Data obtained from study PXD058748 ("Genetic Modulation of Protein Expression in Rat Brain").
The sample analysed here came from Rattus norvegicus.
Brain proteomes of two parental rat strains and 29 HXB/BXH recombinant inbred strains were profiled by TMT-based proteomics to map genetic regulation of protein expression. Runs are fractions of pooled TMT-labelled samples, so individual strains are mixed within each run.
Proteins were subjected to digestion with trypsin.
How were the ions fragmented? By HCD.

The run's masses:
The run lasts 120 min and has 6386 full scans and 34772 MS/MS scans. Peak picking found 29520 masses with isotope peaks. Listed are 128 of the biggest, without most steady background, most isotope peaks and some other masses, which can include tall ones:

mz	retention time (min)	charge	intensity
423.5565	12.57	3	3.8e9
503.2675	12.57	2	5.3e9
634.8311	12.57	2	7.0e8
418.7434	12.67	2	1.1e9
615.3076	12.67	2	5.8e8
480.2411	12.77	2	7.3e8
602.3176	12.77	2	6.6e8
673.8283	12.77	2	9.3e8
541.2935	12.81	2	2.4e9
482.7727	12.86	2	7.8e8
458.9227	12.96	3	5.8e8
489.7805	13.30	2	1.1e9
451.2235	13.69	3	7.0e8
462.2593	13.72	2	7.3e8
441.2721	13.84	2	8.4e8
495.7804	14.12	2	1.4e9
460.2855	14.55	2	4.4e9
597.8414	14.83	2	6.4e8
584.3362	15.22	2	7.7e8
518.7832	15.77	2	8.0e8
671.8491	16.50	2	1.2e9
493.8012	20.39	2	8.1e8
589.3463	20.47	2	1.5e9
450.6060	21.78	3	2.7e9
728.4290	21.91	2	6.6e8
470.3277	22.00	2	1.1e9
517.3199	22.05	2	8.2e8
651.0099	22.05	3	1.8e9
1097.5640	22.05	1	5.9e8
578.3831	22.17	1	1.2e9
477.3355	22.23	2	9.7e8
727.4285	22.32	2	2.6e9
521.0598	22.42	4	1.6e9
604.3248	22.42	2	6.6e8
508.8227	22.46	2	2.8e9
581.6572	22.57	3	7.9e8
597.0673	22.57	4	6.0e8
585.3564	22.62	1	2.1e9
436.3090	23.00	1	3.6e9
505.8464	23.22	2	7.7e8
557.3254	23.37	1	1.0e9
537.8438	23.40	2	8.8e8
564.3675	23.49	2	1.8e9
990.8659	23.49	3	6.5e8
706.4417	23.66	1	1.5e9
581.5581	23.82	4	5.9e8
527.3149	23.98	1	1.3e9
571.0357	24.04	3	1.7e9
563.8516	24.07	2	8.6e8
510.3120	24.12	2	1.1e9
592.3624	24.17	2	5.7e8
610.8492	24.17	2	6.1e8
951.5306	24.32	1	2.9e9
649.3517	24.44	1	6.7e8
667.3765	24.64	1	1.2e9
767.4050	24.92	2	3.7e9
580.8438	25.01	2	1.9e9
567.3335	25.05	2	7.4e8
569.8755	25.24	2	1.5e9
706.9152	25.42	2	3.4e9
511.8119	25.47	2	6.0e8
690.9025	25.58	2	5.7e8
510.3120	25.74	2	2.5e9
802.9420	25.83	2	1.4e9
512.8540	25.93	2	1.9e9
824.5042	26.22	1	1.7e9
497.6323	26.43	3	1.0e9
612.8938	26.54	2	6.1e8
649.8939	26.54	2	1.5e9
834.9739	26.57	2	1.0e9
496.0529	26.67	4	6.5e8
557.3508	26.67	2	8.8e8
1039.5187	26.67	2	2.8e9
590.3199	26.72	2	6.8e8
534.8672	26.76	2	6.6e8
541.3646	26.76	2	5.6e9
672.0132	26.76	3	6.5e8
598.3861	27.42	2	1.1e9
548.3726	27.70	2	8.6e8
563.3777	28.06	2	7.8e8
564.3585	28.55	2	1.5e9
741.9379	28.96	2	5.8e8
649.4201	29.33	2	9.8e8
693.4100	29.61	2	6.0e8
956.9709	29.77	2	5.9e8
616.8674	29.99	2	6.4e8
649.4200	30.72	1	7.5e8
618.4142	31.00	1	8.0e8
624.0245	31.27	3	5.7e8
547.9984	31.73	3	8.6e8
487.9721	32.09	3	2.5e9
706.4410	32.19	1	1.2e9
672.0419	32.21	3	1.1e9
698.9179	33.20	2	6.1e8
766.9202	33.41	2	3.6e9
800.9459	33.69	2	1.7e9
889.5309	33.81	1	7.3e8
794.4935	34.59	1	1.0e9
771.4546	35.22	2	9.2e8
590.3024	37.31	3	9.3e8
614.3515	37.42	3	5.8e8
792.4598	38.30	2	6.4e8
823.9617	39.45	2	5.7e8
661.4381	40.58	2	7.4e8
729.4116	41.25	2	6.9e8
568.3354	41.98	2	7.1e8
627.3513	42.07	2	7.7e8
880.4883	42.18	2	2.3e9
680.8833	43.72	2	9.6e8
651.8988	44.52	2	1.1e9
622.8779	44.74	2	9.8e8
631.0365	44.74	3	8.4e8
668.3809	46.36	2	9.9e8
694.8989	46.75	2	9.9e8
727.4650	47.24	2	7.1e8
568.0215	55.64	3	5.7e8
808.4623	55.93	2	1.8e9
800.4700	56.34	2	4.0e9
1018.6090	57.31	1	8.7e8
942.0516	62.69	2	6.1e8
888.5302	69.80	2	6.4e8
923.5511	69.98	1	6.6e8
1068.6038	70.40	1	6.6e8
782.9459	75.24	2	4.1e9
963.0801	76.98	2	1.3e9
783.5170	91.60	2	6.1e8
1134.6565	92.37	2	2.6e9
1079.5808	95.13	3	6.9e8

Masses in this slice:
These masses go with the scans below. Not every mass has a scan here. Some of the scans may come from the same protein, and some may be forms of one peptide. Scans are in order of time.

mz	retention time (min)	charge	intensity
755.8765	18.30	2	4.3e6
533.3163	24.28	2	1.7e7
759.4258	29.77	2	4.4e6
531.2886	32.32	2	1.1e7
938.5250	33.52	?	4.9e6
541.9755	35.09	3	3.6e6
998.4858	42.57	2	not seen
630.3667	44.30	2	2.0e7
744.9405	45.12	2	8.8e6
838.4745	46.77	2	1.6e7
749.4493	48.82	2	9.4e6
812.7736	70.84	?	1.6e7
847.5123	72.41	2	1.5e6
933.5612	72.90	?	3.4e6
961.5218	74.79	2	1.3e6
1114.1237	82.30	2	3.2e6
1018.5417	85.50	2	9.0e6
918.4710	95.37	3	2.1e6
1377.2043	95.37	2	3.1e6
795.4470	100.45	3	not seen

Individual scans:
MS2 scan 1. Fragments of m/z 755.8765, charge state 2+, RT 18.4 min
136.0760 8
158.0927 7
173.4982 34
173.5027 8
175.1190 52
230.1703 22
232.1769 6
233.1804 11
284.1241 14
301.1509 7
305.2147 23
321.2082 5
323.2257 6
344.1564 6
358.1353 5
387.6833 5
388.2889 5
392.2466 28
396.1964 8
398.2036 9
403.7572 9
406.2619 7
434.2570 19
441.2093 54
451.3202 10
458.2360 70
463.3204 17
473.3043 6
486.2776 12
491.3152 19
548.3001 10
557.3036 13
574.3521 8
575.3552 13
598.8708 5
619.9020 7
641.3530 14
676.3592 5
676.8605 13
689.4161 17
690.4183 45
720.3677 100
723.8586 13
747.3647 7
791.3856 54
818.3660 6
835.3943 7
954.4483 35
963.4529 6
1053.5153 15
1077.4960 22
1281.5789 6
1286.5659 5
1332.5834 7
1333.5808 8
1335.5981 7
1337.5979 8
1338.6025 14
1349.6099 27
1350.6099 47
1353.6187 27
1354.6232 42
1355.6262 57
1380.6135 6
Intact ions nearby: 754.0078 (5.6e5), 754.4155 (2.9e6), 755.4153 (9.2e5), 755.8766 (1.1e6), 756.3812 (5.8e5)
Rank 1: [TMTpro]-ENQDYVPGER (very strong, 99%)
Source protein: Plexin-B1 (Plxnb1, D3ZDX5)
Fragment ions: 136.0760 (immonium Y), 158.0927 (y1-NH3), 175.1190 (y1), 284.1241 (internal-PGE), 305.2147 (cleaved tag), 344.1564 (y3-NH3), 358.1353 (internal-NQD), 406.2619 (a1), 434.2570 (b1), 441.2093 (y4-NH3), 458.2360 (y4), 548.3001 (b2), 557.3036 (y5), 676.3592 (b3), 720.3677 (y6), 747.3647 (prec-NH3 2+), 791.3856 (b4), 818.3660 (y7-NH3), 835.3943 (y7), 954.4483 (b5), 963.4529 (y8), 1053.5153 (b6), 1077.4960 (y9)

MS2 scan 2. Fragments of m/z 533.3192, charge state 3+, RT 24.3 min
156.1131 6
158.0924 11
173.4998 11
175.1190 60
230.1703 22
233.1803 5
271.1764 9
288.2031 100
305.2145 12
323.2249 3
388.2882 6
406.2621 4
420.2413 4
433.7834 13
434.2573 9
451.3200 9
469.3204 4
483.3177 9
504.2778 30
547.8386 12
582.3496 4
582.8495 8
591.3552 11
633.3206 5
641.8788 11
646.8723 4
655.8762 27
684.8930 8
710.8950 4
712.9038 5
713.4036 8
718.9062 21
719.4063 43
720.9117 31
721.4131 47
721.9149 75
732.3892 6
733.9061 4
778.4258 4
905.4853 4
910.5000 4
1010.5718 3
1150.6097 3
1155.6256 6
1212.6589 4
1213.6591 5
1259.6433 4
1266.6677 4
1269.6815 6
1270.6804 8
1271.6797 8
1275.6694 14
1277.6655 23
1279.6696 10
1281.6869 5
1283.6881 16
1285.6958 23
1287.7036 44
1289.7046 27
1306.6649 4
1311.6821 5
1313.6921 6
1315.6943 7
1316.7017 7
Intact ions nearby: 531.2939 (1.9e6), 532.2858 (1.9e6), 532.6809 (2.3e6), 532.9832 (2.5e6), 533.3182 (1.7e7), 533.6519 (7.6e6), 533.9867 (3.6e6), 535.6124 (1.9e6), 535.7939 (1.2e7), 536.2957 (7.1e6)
Rank 1: [TMTpro]-EK[TMTpro]VESELR (strong, 95%)
Source protein: 14-3-3 protein theta (Ywhaq, P68255)
Fragment ions: 158.0924 (y1-NH3), 175.1190 (y1), 271.1764 (y2-NH3), 288.2031 (y2), 305.2145 (cleaved tag), 406.2621 (a1), 433.7834 (b2 2+), 434.2573 (b1), 483.3177 (b3 2+), 504.2778 (y4), 547.8386 (b4 2+), 582.3496 (b5-H2O 2+), 582.8495 (y7 2+), 591.3552 (b5 2+), 633.3206 (y5), 646.8723 (b6-H2O 2+), 655.8762 (b6 2+), 732.3892 (y6)

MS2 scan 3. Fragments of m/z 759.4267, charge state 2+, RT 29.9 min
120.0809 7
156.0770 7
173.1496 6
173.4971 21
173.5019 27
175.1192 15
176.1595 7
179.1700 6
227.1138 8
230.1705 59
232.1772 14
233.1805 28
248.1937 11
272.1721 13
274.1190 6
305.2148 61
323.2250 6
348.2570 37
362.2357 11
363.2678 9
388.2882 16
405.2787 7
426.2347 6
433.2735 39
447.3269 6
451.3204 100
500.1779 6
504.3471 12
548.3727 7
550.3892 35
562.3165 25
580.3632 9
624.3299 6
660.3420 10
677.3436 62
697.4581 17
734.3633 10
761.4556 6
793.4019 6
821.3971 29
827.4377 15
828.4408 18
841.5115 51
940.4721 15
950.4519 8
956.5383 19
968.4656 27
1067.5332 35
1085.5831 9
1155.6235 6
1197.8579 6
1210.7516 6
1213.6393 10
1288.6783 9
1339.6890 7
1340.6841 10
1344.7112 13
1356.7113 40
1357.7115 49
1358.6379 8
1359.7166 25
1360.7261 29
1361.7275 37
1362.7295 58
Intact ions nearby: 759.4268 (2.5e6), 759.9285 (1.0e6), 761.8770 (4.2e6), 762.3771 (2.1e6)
Rank 1: [TMTpro]-QEDGSFVK[TMTpro] (very strong, 99%)
Source protein: Tyrosine-protein kinase receptor TYRO3 (Tyro3, P55146)
Fragment ions: 120.0809 (immonium F), 305.2148 (cleaved tag), 405.2787 (a1), 433.2735 (b1), 451.3204 (y1), 550.3892 (y2), 562.3165 (b2), 677.3436 (b3), 697.4581 (y3), 734.3633 (b4), 793.4019 (a5), 821.3971 (b5), 841.5115 (y5), 940.4721 (a6), 950.4519 (b6-H2O), 956.5383 (y6), 968.4656 (b6), 1067.5332 (b7), 1085.5831 (y7)

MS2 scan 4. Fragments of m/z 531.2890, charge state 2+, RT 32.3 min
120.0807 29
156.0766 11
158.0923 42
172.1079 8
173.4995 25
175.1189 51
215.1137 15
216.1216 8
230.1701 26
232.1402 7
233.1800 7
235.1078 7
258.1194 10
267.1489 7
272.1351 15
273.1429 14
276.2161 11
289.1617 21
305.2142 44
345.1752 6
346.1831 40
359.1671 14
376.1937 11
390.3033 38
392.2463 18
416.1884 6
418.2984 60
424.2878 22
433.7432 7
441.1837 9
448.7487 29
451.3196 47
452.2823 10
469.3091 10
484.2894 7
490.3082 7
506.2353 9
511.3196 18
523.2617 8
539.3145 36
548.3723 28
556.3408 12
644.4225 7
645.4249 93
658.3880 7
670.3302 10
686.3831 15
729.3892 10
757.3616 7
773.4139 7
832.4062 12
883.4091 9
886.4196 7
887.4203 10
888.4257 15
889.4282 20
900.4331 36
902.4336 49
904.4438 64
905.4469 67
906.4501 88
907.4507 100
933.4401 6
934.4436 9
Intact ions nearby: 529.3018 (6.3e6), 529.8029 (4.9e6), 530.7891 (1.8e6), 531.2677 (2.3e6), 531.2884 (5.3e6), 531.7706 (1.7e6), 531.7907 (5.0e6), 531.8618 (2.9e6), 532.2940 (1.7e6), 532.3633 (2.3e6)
Rank 1: [TMTpro]-SFFSGGR (very strong, 99%)
Source protein: Plexin-B1 (Plxnb1, D3ZDX5)
Fragment ions: 120.0807 (immonium F), 158.0923 (y1-NH3), 175.1189 (y1), 215.1137 (y2-NH3), 232.1402 (y2), 272.1351 (y3-NH3), 289.1617 (y3), 305.2142 (cleaved tag), 359.1671 (y4-NH3), 376.1937 (y4), 392.2463 (b1), 506.2353 (y5-NH3), 511.3196 (a2), 523.2617 (y5), 539.3145 (b2), 658.3880 (a3), 670.3302 (y6), 686.3831 (b3), 773.4139 (b4)

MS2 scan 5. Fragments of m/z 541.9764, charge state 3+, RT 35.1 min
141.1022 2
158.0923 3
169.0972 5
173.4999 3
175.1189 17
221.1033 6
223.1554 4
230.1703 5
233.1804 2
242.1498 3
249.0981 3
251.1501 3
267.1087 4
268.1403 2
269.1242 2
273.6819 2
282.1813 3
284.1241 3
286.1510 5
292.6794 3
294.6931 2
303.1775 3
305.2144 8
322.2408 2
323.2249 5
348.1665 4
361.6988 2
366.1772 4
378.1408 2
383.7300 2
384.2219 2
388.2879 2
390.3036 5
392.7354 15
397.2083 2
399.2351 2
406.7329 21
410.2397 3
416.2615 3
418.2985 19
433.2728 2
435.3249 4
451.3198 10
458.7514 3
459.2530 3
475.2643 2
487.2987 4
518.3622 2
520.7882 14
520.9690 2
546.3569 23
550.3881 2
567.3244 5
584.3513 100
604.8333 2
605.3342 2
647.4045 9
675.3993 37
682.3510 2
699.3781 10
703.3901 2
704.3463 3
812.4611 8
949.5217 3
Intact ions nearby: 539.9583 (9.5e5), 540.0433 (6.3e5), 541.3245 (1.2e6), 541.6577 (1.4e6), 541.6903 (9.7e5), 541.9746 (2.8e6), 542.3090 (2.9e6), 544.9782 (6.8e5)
Rank 1: [TMTpro]-LQEHLDPALQR (very strong, 99%)
Source protein: Polynucleotide kinase 3'-phosphatase (Pnkp, A0A0G2JUH4)
Fragment ions: 141.1022 (internal-PA-CO), 158.0923 (y1-NH3), 169.0972 (internal-PA), 175.1189 (y1), 223.1554 (internal-HL-CO), 242.1498 (internal-LQ), 249.0981 (internal-EH-H2O), 251.1501 (internal-HL), 267.1087 (internal-EH), 282.1813 (internal-PAL), 284.1241 (internal-DPA), 286.1510 (y2-NH3), 292.6794 (y5 2+), 303.1775 (y2), 305.2144 (cleaved tag), 366.1772 (internal-HLD), 390.3036 (a1), 397.2083 (internal-LDPA), 399.2351 (y3-NH3), 406.7329 (b4 2+), 410.2397 (internal-PALQ), 416.2615 (y3), 418.2985 (b1), 475.2643 (y8 2+), 487.2987 (y4), 518.3622 (a2), 520.7882 (b6 2+), 546.3569 (b2), 567.3244 (y5-NH3), 584.3513 (y5), 604.8333 (b8 2+), 605.3342 (b8 2+ 13C), 647.4045 (a3), 675.3993 (b3), 682.3510 (y6-NH3), 699.3781 (y6), 812.4611 (b4), 949.5217 (y8)

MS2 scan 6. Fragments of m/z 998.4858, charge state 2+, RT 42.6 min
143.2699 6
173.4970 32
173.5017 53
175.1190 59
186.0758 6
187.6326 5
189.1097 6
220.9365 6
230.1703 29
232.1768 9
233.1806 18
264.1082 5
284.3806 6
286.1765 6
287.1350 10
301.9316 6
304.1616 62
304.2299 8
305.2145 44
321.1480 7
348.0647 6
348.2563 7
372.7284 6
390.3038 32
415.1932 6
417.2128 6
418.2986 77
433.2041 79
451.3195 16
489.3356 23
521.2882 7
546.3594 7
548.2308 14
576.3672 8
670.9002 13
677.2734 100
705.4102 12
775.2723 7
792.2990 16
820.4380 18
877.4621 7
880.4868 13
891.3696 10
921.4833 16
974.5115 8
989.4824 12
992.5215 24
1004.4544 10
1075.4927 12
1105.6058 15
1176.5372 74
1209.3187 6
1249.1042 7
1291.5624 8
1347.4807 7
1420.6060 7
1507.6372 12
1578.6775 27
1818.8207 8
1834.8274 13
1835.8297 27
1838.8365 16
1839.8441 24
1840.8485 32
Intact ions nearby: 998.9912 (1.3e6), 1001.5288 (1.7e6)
Rank 1: [TMTpro]-LASEDTALVDEDEER (very strong, 99%)
Source protein: Coiled-coil and C2 domain-containing protein 1B (Cc2d1b, Q5FVK6)
Fragment ions: 175.1190 (y1), 286.1765 (internal-TAL), 287.1350 (y2-NH3), 304.1616 (y2), 305.2145 (cleaved tag), 390.3038 (a1), 415.1932 (y3-H2O), 418.2986 (b1), 433.2041 (y3), 489.3356 (b2), 548.2308 (y4), 576.3672 (b3), 677.2734 (y5), 705.4102 (b4), 775.2723 (y6-NH3), 792.2990 (y6), 820.4380 (b5), 891.3696 (y7), 921.4833 (b6), 974.5115 (b7-H2O), 989.4824 (prec-H2O 2+), 992.5215 (b7), 1004.4544 (y8), 1075.4927 (y9), 1105.6058 (b8), 1176.5372 (y10), 1291.5624 (y11), 1420.6060 (y12), 1507.6372 (y13), 1578.6775 (y14)

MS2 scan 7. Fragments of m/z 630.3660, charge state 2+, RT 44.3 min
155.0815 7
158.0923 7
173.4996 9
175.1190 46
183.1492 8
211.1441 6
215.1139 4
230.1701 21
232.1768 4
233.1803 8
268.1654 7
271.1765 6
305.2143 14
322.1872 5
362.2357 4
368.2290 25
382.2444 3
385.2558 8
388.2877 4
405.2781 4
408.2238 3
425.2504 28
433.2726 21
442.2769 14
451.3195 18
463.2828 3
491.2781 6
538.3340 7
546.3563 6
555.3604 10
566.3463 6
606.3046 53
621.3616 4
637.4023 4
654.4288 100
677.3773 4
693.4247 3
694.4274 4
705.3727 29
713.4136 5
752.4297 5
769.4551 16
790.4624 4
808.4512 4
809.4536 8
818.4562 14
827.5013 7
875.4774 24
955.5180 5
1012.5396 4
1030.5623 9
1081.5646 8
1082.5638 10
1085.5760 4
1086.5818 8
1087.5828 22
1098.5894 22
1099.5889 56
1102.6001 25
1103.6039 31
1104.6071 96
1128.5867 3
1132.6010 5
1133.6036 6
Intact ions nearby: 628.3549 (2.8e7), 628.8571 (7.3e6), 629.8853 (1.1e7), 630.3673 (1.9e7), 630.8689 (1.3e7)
Rank 1: [TMTpro]-GEDVLGPLR (very strong, 99%)
Source protein: Methionine--tRNA ligase, cytoplasmic (Mars1, D3Z941)
Fragment ions: 155.0815 (internal-GP), 158.0923 (y1-NH3), 175.1190 (y1), 183.1492 (internal-PL-CO), 211.1441 (internal-PL), 268.1654 (internal-LGP), 271.1765 (y2-NH3), 305.2143 (cleaved tag), 362.2357 (b1), 368.2290 (y3-NH3), 385.2558 (y3), 425.2504 (y4-NH3), 442.2769 (y4), 463.2828 (a2), 491.2781 (b2), 538.3340 (y5-NH3), 555.3604 (y5), 606.3046 (b3), 621.3616 (prec-H2O 2+), 637.4023 (y6-NH3), 654.4288 (y6), 677.3773 (a4), 705.3727 (b4), 752.4297 (y7-NH3), 769.4551 (y7), 790.4624 (a5), 818.4562 (b5), 875.4774 (b6)

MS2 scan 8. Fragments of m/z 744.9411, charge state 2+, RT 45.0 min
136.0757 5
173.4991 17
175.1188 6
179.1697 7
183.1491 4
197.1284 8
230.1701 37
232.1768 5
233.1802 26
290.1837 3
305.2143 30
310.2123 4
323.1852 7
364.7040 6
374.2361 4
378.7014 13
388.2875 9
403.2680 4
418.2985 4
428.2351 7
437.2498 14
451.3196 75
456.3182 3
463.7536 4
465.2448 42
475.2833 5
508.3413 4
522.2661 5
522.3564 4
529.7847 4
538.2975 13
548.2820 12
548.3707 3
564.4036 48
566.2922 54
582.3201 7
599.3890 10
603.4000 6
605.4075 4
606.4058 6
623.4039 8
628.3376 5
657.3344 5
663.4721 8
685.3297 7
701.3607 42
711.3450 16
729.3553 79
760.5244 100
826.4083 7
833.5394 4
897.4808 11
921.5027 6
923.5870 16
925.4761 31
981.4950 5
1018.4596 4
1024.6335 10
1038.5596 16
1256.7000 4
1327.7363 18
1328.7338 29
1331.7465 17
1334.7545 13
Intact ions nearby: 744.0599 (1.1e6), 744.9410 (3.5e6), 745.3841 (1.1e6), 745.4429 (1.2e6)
Rank 1: [TMTpro]-C[Carbamidomethyl]TYPVLK[TMTpro] (very strong, 99%)
Source protein: Kv channel-interacting protein 4 (Kcnip4, Q99MG9)
Fragment ions: 136.0757 (immonium Y), 197.1284 (internal-PV), 305.2143 (cleaved tag), 310.2123 (internal-PVL), 437.2498 (a1), 451.3196 (y1), 465.2448 (b1), 538.2975 (a2), 548.2820 (b2-H2O), 564.4036 (y2), 566.2922 (b2), 663.4721 (y3), 701.3607 (a3), 711.3450 (b3-H2O), 729.3553 (b3), 760.5244 (y4), 826.4083 (b4), 897.4808 (a5), 923.5870 (y5), 925.4761 (b5), 1024.6335 (y6), 1038.5596 (b6)

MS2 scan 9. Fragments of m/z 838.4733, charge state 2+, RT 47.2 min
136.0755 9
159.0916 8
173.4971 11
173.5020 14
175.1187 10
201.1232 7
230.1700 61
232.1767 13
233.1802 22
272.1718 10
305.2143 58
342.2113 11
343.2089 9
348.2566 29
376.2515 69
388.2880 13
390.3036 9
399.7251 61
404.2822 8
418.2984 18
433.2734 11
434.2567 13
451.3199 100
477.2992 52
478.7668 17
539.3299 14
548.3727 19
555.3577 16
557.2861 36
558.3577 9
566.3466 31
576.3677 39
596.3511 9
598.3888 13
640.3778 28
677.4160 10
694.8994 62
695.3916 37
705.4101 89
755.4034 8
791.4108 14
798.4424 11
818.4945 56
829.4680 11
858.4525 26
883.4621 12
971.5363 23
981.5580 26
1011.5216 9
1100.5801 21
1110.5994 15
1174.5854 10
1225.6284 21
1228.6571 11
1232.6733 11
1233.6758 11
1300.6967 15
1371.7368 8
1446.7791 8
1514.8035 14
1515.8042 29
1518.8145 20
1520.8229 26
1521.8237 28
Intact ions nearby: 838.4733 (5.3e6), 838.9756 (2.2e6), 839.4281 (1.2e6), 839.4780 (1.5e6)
Rank 1: [TMTpro]-ATVELYEDK[TMTpro] (very strong, 99%)
Source protein: Protein-serine/threonine kinase (Pdk3, A6IPZ9)
Fragment ions: 136.0755 (immonium Y), 201.1232 (internal-TV), 305.2143 (cleaved tag), 348.2566 (a1), 376.2515 (b1), 451.3199 (y1), 477.2992 (b2), 548.3727 (a3), 558.3577 (b3-H2O), 566.3466 (y2), 576.3677 (b3), 677.4160 (a4), 695.3916 (y3), 705.4101 (b4), 818.4945 (b5), 829.4680 (prec-H2O 2+), 858.4525 (y4), 971.5363 (y5), 981.5580 (b6), 1100.5801 (y6), 1110.5994 (b7), 1225.6284 (b8), 1300.6967 (y8)

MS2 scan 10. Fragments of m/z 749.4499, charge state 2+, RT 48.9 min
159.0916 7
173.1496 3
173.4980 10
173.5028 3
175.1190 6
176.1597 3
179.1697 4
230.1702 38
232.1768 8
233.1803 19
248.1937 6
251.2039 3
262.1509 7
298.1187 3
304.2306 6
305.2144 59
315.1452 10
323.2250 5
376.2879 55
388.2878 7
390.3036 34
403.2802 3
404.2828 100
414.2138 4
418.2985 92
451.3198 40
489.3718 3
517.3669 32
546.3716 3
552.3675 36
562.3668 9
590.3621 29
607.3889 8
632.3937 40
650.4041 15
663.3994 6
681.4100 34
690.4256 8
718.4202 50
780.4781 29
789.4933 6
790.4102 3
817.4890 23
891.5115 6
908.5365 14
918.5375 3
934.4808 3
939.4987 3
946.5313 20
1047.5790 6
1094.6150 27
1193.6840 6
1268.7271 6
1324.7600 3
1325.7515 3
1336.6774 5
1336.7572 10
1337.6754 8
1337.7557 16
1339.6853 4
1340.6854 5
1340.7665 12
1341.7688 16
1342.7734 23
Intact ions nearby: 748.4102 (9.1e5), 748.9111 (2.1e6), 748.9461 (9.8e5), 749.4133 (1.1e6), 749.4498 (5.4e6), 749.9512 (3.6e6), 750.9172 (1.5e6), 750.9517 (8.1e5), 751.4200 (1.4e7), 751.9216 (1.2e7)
Rank 1: [TMTpro]-VWQVETK[TMTpro] (very strong, 99%)
Source protein: Angio-associated, migratory cell protein (Aamp, G3V7V2)
Fragment ions: 159.0916 (immonium W), 305.2144 (cleaved tag), 315.1452 (internal-WQ), 376.2879 (a1), 404.2828 (b1), 414.2138 (internal-WQV), 451.3198 (y1), 552.3675 (y2), 562.3668 (a2), 590.3621 (b2), 663.3994 (y3-H2O), 681.4100 (y3), 690.4256 (a3), 718.4202 (b3), 780.4781 (y4), 789.4933 (a4), 817.4890 (b4), 891.5115 (y5-NH3), 908.5365 (y5), 918.5375 (a5), 946.5313 (b5), 1047.5790 (b6), 1094.6150 (y6)

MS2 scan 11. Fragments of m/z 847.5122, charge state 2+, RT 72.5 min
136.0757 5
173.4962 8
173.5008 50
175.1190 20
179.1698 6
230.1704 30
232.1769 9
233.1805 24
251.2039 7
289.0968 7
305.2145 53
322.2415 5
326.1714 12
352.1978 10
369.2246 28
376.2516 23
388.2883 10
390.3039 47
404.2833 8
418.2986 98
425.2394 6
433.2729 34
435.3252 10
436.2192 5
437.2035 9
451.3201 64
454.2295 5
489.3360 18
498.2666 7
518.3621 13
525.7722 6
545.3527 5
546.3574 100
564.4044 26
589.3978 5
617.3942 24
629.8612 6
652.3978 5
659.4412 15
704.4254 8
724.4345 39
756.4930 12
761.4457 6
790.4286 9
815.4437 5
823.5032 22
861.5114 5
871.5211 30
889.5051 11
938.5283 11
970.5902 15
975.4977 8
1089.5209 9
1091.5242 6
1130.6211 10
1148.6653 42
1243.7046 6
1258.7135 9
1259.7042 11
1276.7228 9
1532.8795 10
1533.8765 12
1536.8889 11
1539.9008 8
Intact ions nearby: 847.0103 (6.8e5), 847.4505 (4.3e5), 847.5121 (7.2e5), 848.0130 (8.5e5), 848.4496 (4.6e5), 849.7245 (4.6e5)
Rank 1: [TMTpro]-IQPLDVC[Carbamidomethyl]IK[TMTpro] (very strong, 99%)
Source protein: Pogo transposable element derived with ZNF domain (Pogz, A0ABK0LDR4)
Fragment ions: 305.2145 (cleaved tag), 326.1714 (internal-PLD), 390.3039 (a1), 418.2986 (b1), 425.2394 (internal-PLDV), 451.3201 (y1), 454.2295 (internal-QPLD), 518.3621 (a2), 546.3574 (b2), 564.4044 (y2), 629.8612 (y8-H2O 2+), 724.4345 (y3), 756.4930 (b4), 823.5032 (y4), 871.5211 (b5), 938.5283 (y5), 970.5902 (b6), 1130.6211 (b7), 1148.6653 (y7), 1243.7046 (b8), 1258.7135 (y8-H2O), 1259.7042 (y8-NH3), 1276.7228 (y8)

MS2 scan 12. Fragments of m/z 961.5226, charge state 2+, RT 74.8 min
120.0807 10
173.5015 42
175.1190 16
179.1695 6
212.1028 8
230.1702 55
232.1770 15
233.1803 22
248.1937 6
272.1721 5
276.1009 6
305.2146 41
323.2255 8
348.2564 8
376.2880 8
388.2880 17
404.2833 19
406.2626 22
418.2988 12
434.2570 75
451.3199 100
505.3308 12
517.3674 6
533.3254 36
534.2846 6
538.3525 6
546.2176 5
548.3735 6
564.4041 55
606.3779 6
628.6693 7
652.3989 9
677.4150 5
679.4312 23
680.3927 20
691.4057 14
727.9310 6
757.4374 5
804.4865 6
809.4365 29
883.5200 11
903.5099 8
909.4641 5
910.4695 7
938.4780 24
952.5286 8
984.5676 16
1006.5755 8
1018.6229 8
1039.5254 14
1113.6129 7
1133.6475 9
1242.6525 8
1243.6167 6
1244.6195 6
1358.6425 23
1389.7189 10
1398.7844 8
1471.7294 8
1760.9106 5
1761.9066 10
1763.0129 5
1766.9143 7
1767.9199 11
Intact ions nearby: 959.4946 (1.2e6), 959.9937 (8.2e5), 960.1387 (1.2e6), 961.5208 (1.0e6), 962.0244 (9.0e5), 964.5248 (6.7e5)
Rank 1: [TMTpro]-EVFEETGFDIK[TMTpro] (very strong, 99%)
Source protein: Decapping mRNA 2 (Dcp2, A0A096MK19)
Fragment ions: 120.0807 (immonium F), 305.2146 (cleaved tag), 406.2626 (a1), 434.2570 (b1), 451.3199 (y1), 505.3308 (a2), 533.3254 (b2), 564.4041 (y2), 652.3989 (a3), 679.4312 (y3), 680.3927 (b3), 809.4365 (b4), 883.5200 (y5), 938.4780 (b5), 984.5676 (y6), 1039.5254 (b6), 1113.6129 (y7), 1242.6525 (y8), 1243.6167 (b8), 1244.6195 (b8 13C), 1358.6425 (b9), 1389.7189 (y9), 1471.7294 (b10)

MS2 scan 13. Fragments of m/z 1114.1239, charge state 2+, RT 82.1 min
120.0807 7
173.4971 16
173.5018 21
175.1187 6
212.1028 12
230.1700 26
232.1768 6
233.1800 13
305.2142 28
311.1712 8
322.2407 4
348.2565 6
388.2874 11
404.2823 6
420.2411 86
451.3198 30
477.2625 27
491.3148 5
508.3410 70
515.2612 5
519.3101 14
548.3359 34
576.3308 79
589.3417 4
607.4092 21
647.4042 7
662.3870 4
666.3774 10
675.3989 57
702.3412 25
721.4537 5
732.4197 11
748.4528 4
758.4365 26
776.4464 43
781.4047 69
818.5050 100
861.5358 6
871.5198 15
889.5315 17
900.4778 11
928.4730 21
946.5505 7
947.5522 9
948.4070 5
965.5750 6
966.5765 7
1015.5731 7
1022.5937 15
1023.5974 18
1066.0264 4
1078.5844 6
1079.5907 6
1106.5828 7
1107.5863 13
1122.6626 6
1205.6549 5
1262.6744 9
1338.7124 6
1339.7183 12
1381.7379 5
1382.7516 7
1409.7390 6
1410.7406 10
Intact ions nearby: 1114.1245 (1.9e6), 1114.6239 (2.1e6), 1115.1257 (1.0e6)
Rank 1: [TMTpro]-DGVVTIGC[Carbamidomethyl]VGFPNVGK[TMTpro] (very strong, 99%)
Source protein: Guanine nucleotide-binding protein-like 1 (Gnl1, Q6MG06)
Fragment ions: 120.0807 (immonium F), 212.1028 (internal-PN), 305.2142 (cleaved tag), 311.1712 (internal-PNV), 420.2411 (b1), 451.3198 (y1), 477.2625 (b2), 491.3148 (y2-NH3), 508.3410 (y2), 548.3359 (a3), 576.3308 (b3), 607.4092 (y3), 647.4042 (a4), 675.3989 (b4), 721.4537 (y4), 748.4528 (a5), 758.4365 (b5-H2O), 776.4464 (b5), 818.5050 (y5), 861.5358 (a6), 871.5198 (b6-H2O), 889.5315 (b6), 946.5505 (b7), 947.5522 (b7 13C), 965.5750 (y6), 966.5765 (y6 13C), 1022.5937 (y7), 1023.5974 (y7 13C), 1078.5844 (a8), 1079.5907 (a8 13C), 1106.5828 (b8), 1205.6549 (b9), 1262.6744 (b10), 1338.7124 (y10), 1381.7379 (a11), 1382.7516 (a11 13C), 1409.7390 (b11), 1410.7406 (b11 13C)

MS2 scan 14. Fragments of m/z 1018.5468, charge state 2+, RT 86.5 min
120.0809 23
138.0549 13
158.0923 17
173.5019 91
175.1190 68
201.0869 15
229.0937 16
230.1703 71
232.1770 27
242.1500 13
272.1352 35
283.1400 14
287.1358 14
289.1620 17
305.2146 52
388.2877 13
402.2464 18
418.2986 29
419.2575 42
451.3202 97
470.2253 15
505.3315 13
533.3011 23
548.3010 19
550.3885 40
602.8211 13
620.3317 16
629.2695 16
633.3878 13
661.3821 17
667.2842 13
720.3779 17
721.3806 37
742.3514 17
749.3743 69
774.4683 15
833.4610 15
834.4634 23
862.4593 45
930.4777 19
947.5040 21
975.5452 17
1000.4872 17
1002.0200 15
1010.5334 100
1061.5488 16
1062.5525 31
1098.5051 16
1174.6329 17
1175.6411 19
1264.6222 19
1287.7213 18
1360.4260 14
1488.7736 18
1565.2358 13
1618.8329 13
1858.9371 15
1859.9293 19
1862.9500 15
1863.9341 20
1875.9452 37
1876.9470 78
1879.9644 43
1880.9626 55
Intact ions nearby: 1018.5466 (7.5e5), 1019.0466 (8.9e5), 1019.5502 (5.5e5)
Rank 1: [TMTpro]-NNSELLNNLGNFINR (very strong, 99%)
Source protein: Methionine--tRNA ligase, cytoplasmic (Mars1, D3Z941)
Fragment ions: 120.0809 (immonium F), 158.0923 (y1-NH3), 175.1190 (y1), 272.1352 (y2-NH3), 289.1620 (y2), 305.2146 (cleaved tag), 402.2464 (y3), 419.2575 (b1), 533.3011 (b2), 620.3317 (b3), 720.3779 (y6), 721.3806 (a4), 749.3743 (b4), 833.4610 (y7), 834.4634 (a5), 862.4593 (b5), 930.4777 (y8-NH3), 947.5040 (y8), 975.5452 (b6), 1061.5488 (y9), 1174.6329 (y10), 1175.6411 (y10 13C), 1287.7213 (y11)

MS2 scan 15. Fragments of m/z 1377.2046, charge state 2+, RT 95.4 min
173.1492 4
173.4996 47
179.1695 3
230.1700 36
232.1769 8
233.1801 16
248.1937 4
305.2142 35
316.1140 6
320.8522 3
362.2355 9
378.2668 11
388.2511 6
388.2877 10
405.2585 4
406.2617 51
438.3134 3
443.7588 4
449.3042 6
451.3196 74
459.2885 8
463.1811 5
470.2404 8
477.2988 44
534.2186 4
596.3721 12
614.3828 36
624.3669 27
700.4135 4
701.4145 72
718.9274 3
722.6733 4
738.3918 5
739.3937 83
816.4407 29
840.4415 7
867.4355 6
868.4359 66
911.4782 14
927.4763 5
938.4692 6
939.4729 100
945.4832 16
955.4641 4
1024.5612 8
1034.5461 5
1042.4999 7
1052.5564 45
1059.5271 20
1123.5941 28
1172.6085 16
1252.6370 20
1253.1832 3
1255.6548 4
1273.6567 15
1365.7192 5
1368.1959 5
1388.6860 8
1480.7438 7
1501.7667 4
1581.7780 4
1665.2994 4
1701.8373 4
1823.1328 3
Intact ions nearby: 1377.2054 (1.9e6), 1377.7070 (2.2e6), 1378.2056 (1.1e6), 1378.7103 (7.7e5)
Rank 1: [TMTpro]-TAFDEAIAELDTLNEDSYK[TMTpro] (very strong, 99%)
Source protein: 14-3-3 protein theta (Ywhaq, P68255)
Fragment ions: 305.2142 (cleaved tag), 316.1140 (internal-DEA), 378.2668 (a1), 406.2617 (b1), 449.3042 (a2), 451.3196 (y1), 459.2885 (b2-H2O), 463.1811 (internal-AFDE), 477.2988 (b2), 596.3721 (a3), 614.3828 (y2), 624.3669 (b3), 701.4145 (y3), 739.3937 (b4), 816.4407 (y4), 840.4415 (a5), 868.4359 (b5), 911.4782 (a6), 927.4763 (y5-H2O), 939.4729 (b6), 945.4832 (y5), 1024.5612 (a7), 1034.5461 (b7-H2O), 1042.4999 (y6-NH3), 1052.5564 (b7), 1059.5271 (y6), 1123.5941 (b8), 1172.6085 (y7), 1252.6370 (b9), 1255.6548 (y8-H2O), 1273.6567 (y8), 1365.7192 (b10), 1368.1959 (prec-H2O 2+), 1388.6860 (y9), 1480.7438 (b11), 1501.7667 (y10), 1701.8373 (y12)

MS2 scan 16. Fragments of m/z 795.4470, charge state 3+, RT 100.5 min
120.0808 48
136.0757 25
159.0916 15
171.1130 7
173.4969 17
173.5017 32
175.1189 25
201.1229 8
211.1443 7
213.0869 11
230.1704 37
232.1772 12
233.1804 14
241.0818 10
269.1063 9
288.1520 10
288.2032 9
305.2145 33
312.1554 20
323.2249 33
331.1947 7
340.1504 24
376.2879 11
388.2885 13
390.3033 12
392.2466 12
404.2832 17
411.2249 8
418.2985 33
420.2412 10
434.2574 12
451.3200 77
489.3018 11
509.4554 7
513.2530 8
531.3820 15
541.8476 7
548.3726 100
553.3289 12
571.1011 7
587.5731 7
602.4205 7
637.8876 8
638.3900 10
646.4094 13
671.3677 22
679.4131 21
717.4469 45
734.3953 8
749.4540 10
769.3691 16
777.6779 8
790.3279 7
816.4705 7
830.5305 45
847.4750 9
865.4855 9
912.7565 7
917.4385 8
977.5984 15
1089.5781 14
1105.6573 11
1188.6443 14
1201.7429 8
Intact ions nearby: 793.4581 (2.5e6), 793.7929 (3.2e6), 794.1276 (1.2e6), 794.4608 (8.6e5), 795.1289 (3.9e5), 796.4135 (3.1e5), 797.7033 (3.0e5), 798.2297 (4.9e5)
Rank 1: [TMTpro]-IIADIFQYTAQHMPK[TMTpro] (very strong, 99%)
Source protein: Methylmalonyl-CoA mutase, mitochondrial (Mmut, D3ZKG1)
Fragment ions: 120.0808 (immonium F), 136.0757 (immonium Y), 269.1063 (internal-HM), 305.2145 (cleaved tag), 390.3033 (a1), 418.2985 (b1), 451.3200 (y1), 531.3820 (b2), 548.3726 (y2), 602.4205 (b3), 679.4131 (y3), 717.4469 (b4), 816.4705 (y4), 830.5305 (b5), 977.5984 (b6), 1105.6573 (b7)

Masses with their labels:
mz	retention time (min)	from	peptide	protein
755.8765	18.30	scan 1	[TMTpro]-ENQDYVPGER	Plxnb1
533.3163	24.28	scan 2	[TMTpro]-EK[TMTpro]VESELR	Ywhaq
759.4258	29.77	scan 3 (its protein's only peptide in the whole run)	[TMTpro]-QEDGSFVK[TMTpro]	Tyro3 (rests on one peptide)
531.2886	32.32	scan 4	[TMTpro]-SFFSGGR	Plxnb1
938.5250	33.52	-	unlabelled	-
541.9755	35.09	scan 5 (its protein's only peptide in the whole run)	[TMTpro]-LQEHLDPALQR	Pnkp (rests on one peptide)
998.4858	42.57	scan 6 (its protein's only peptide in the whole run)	[TMTpro]-LASEDTALVDEDEER	Cc2d1b (rests on one peptide)
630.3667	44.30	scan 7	[TMTpro]-GEDVLGPLR	Mars1
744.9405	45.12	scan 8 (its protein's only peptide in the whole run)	[TMTpro]-C[Carbamidomethyl]TYPVLK[TMTpro]	Kcnip4 (rests on one peptide)
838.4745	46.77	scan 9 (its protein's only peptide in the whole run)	[TMTpro]-ATVELYEDK[TMTpro]	Pdk3 (rests on one peptide)
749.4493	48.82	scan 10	[TMTpro]-VWQVETK[TMTpro]	Aamp
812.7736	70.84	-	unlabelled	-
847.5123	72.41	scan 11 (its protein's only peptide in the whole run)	[TMTpro]-IQPLDVC[Carbamidomethyl]IK[TMTpro]	Pogz (rests on one peptide)
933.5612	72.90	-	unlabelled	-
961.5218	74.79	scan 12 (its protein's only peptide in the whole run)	[TMTpro]-EVFEETGFDIK[TMTpro]	Dcp2 (rests on one peptide)
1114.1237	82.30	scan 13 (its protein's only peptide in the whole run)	[TMTpro]-DGVVTIGC[Carbamidomethyl]VGFPNVGK[TMTpro]	Gnl1 (rests on one peptide)
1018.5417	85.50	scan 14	[TMTpro]-NNSELLNNLGNFINR	Mars1
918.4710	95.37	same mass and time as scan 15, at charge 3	[TMTpro]-TAFDEAIAELDTLNEDSYK[TMTpro]	Ywhaq
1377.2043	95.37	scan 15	[TMTpro]-TAFDEAIAELDTLNEDSYK[TMTpro]	Ywhaq
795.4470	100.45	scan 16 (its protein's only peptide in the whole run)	[TMTpro]-IIADIFQYTAQHMPK[TMTpro]	Mmut (rests on one peptide)

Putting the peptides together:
- Scans 1 and 4: 2 peptides of Plexin-B1 (Plxnb1, D3ZDX5). These scans cover residues 1260-1266 and 1846-1855 of its 2121 residues.
- Scans 2 and 15: 2 peptides of 14-3-3 protein theta (Ywhaq, P68255). These scans cover residues 84-91 and 194-212 of its 245 residues.
- Scans 7 and 14: 2 peptides of Methionine--tRNA ligase, cytoplasmic (Mars1, D3Z941). These scans cover residues 110-118 and 644-658 of its 979 residues.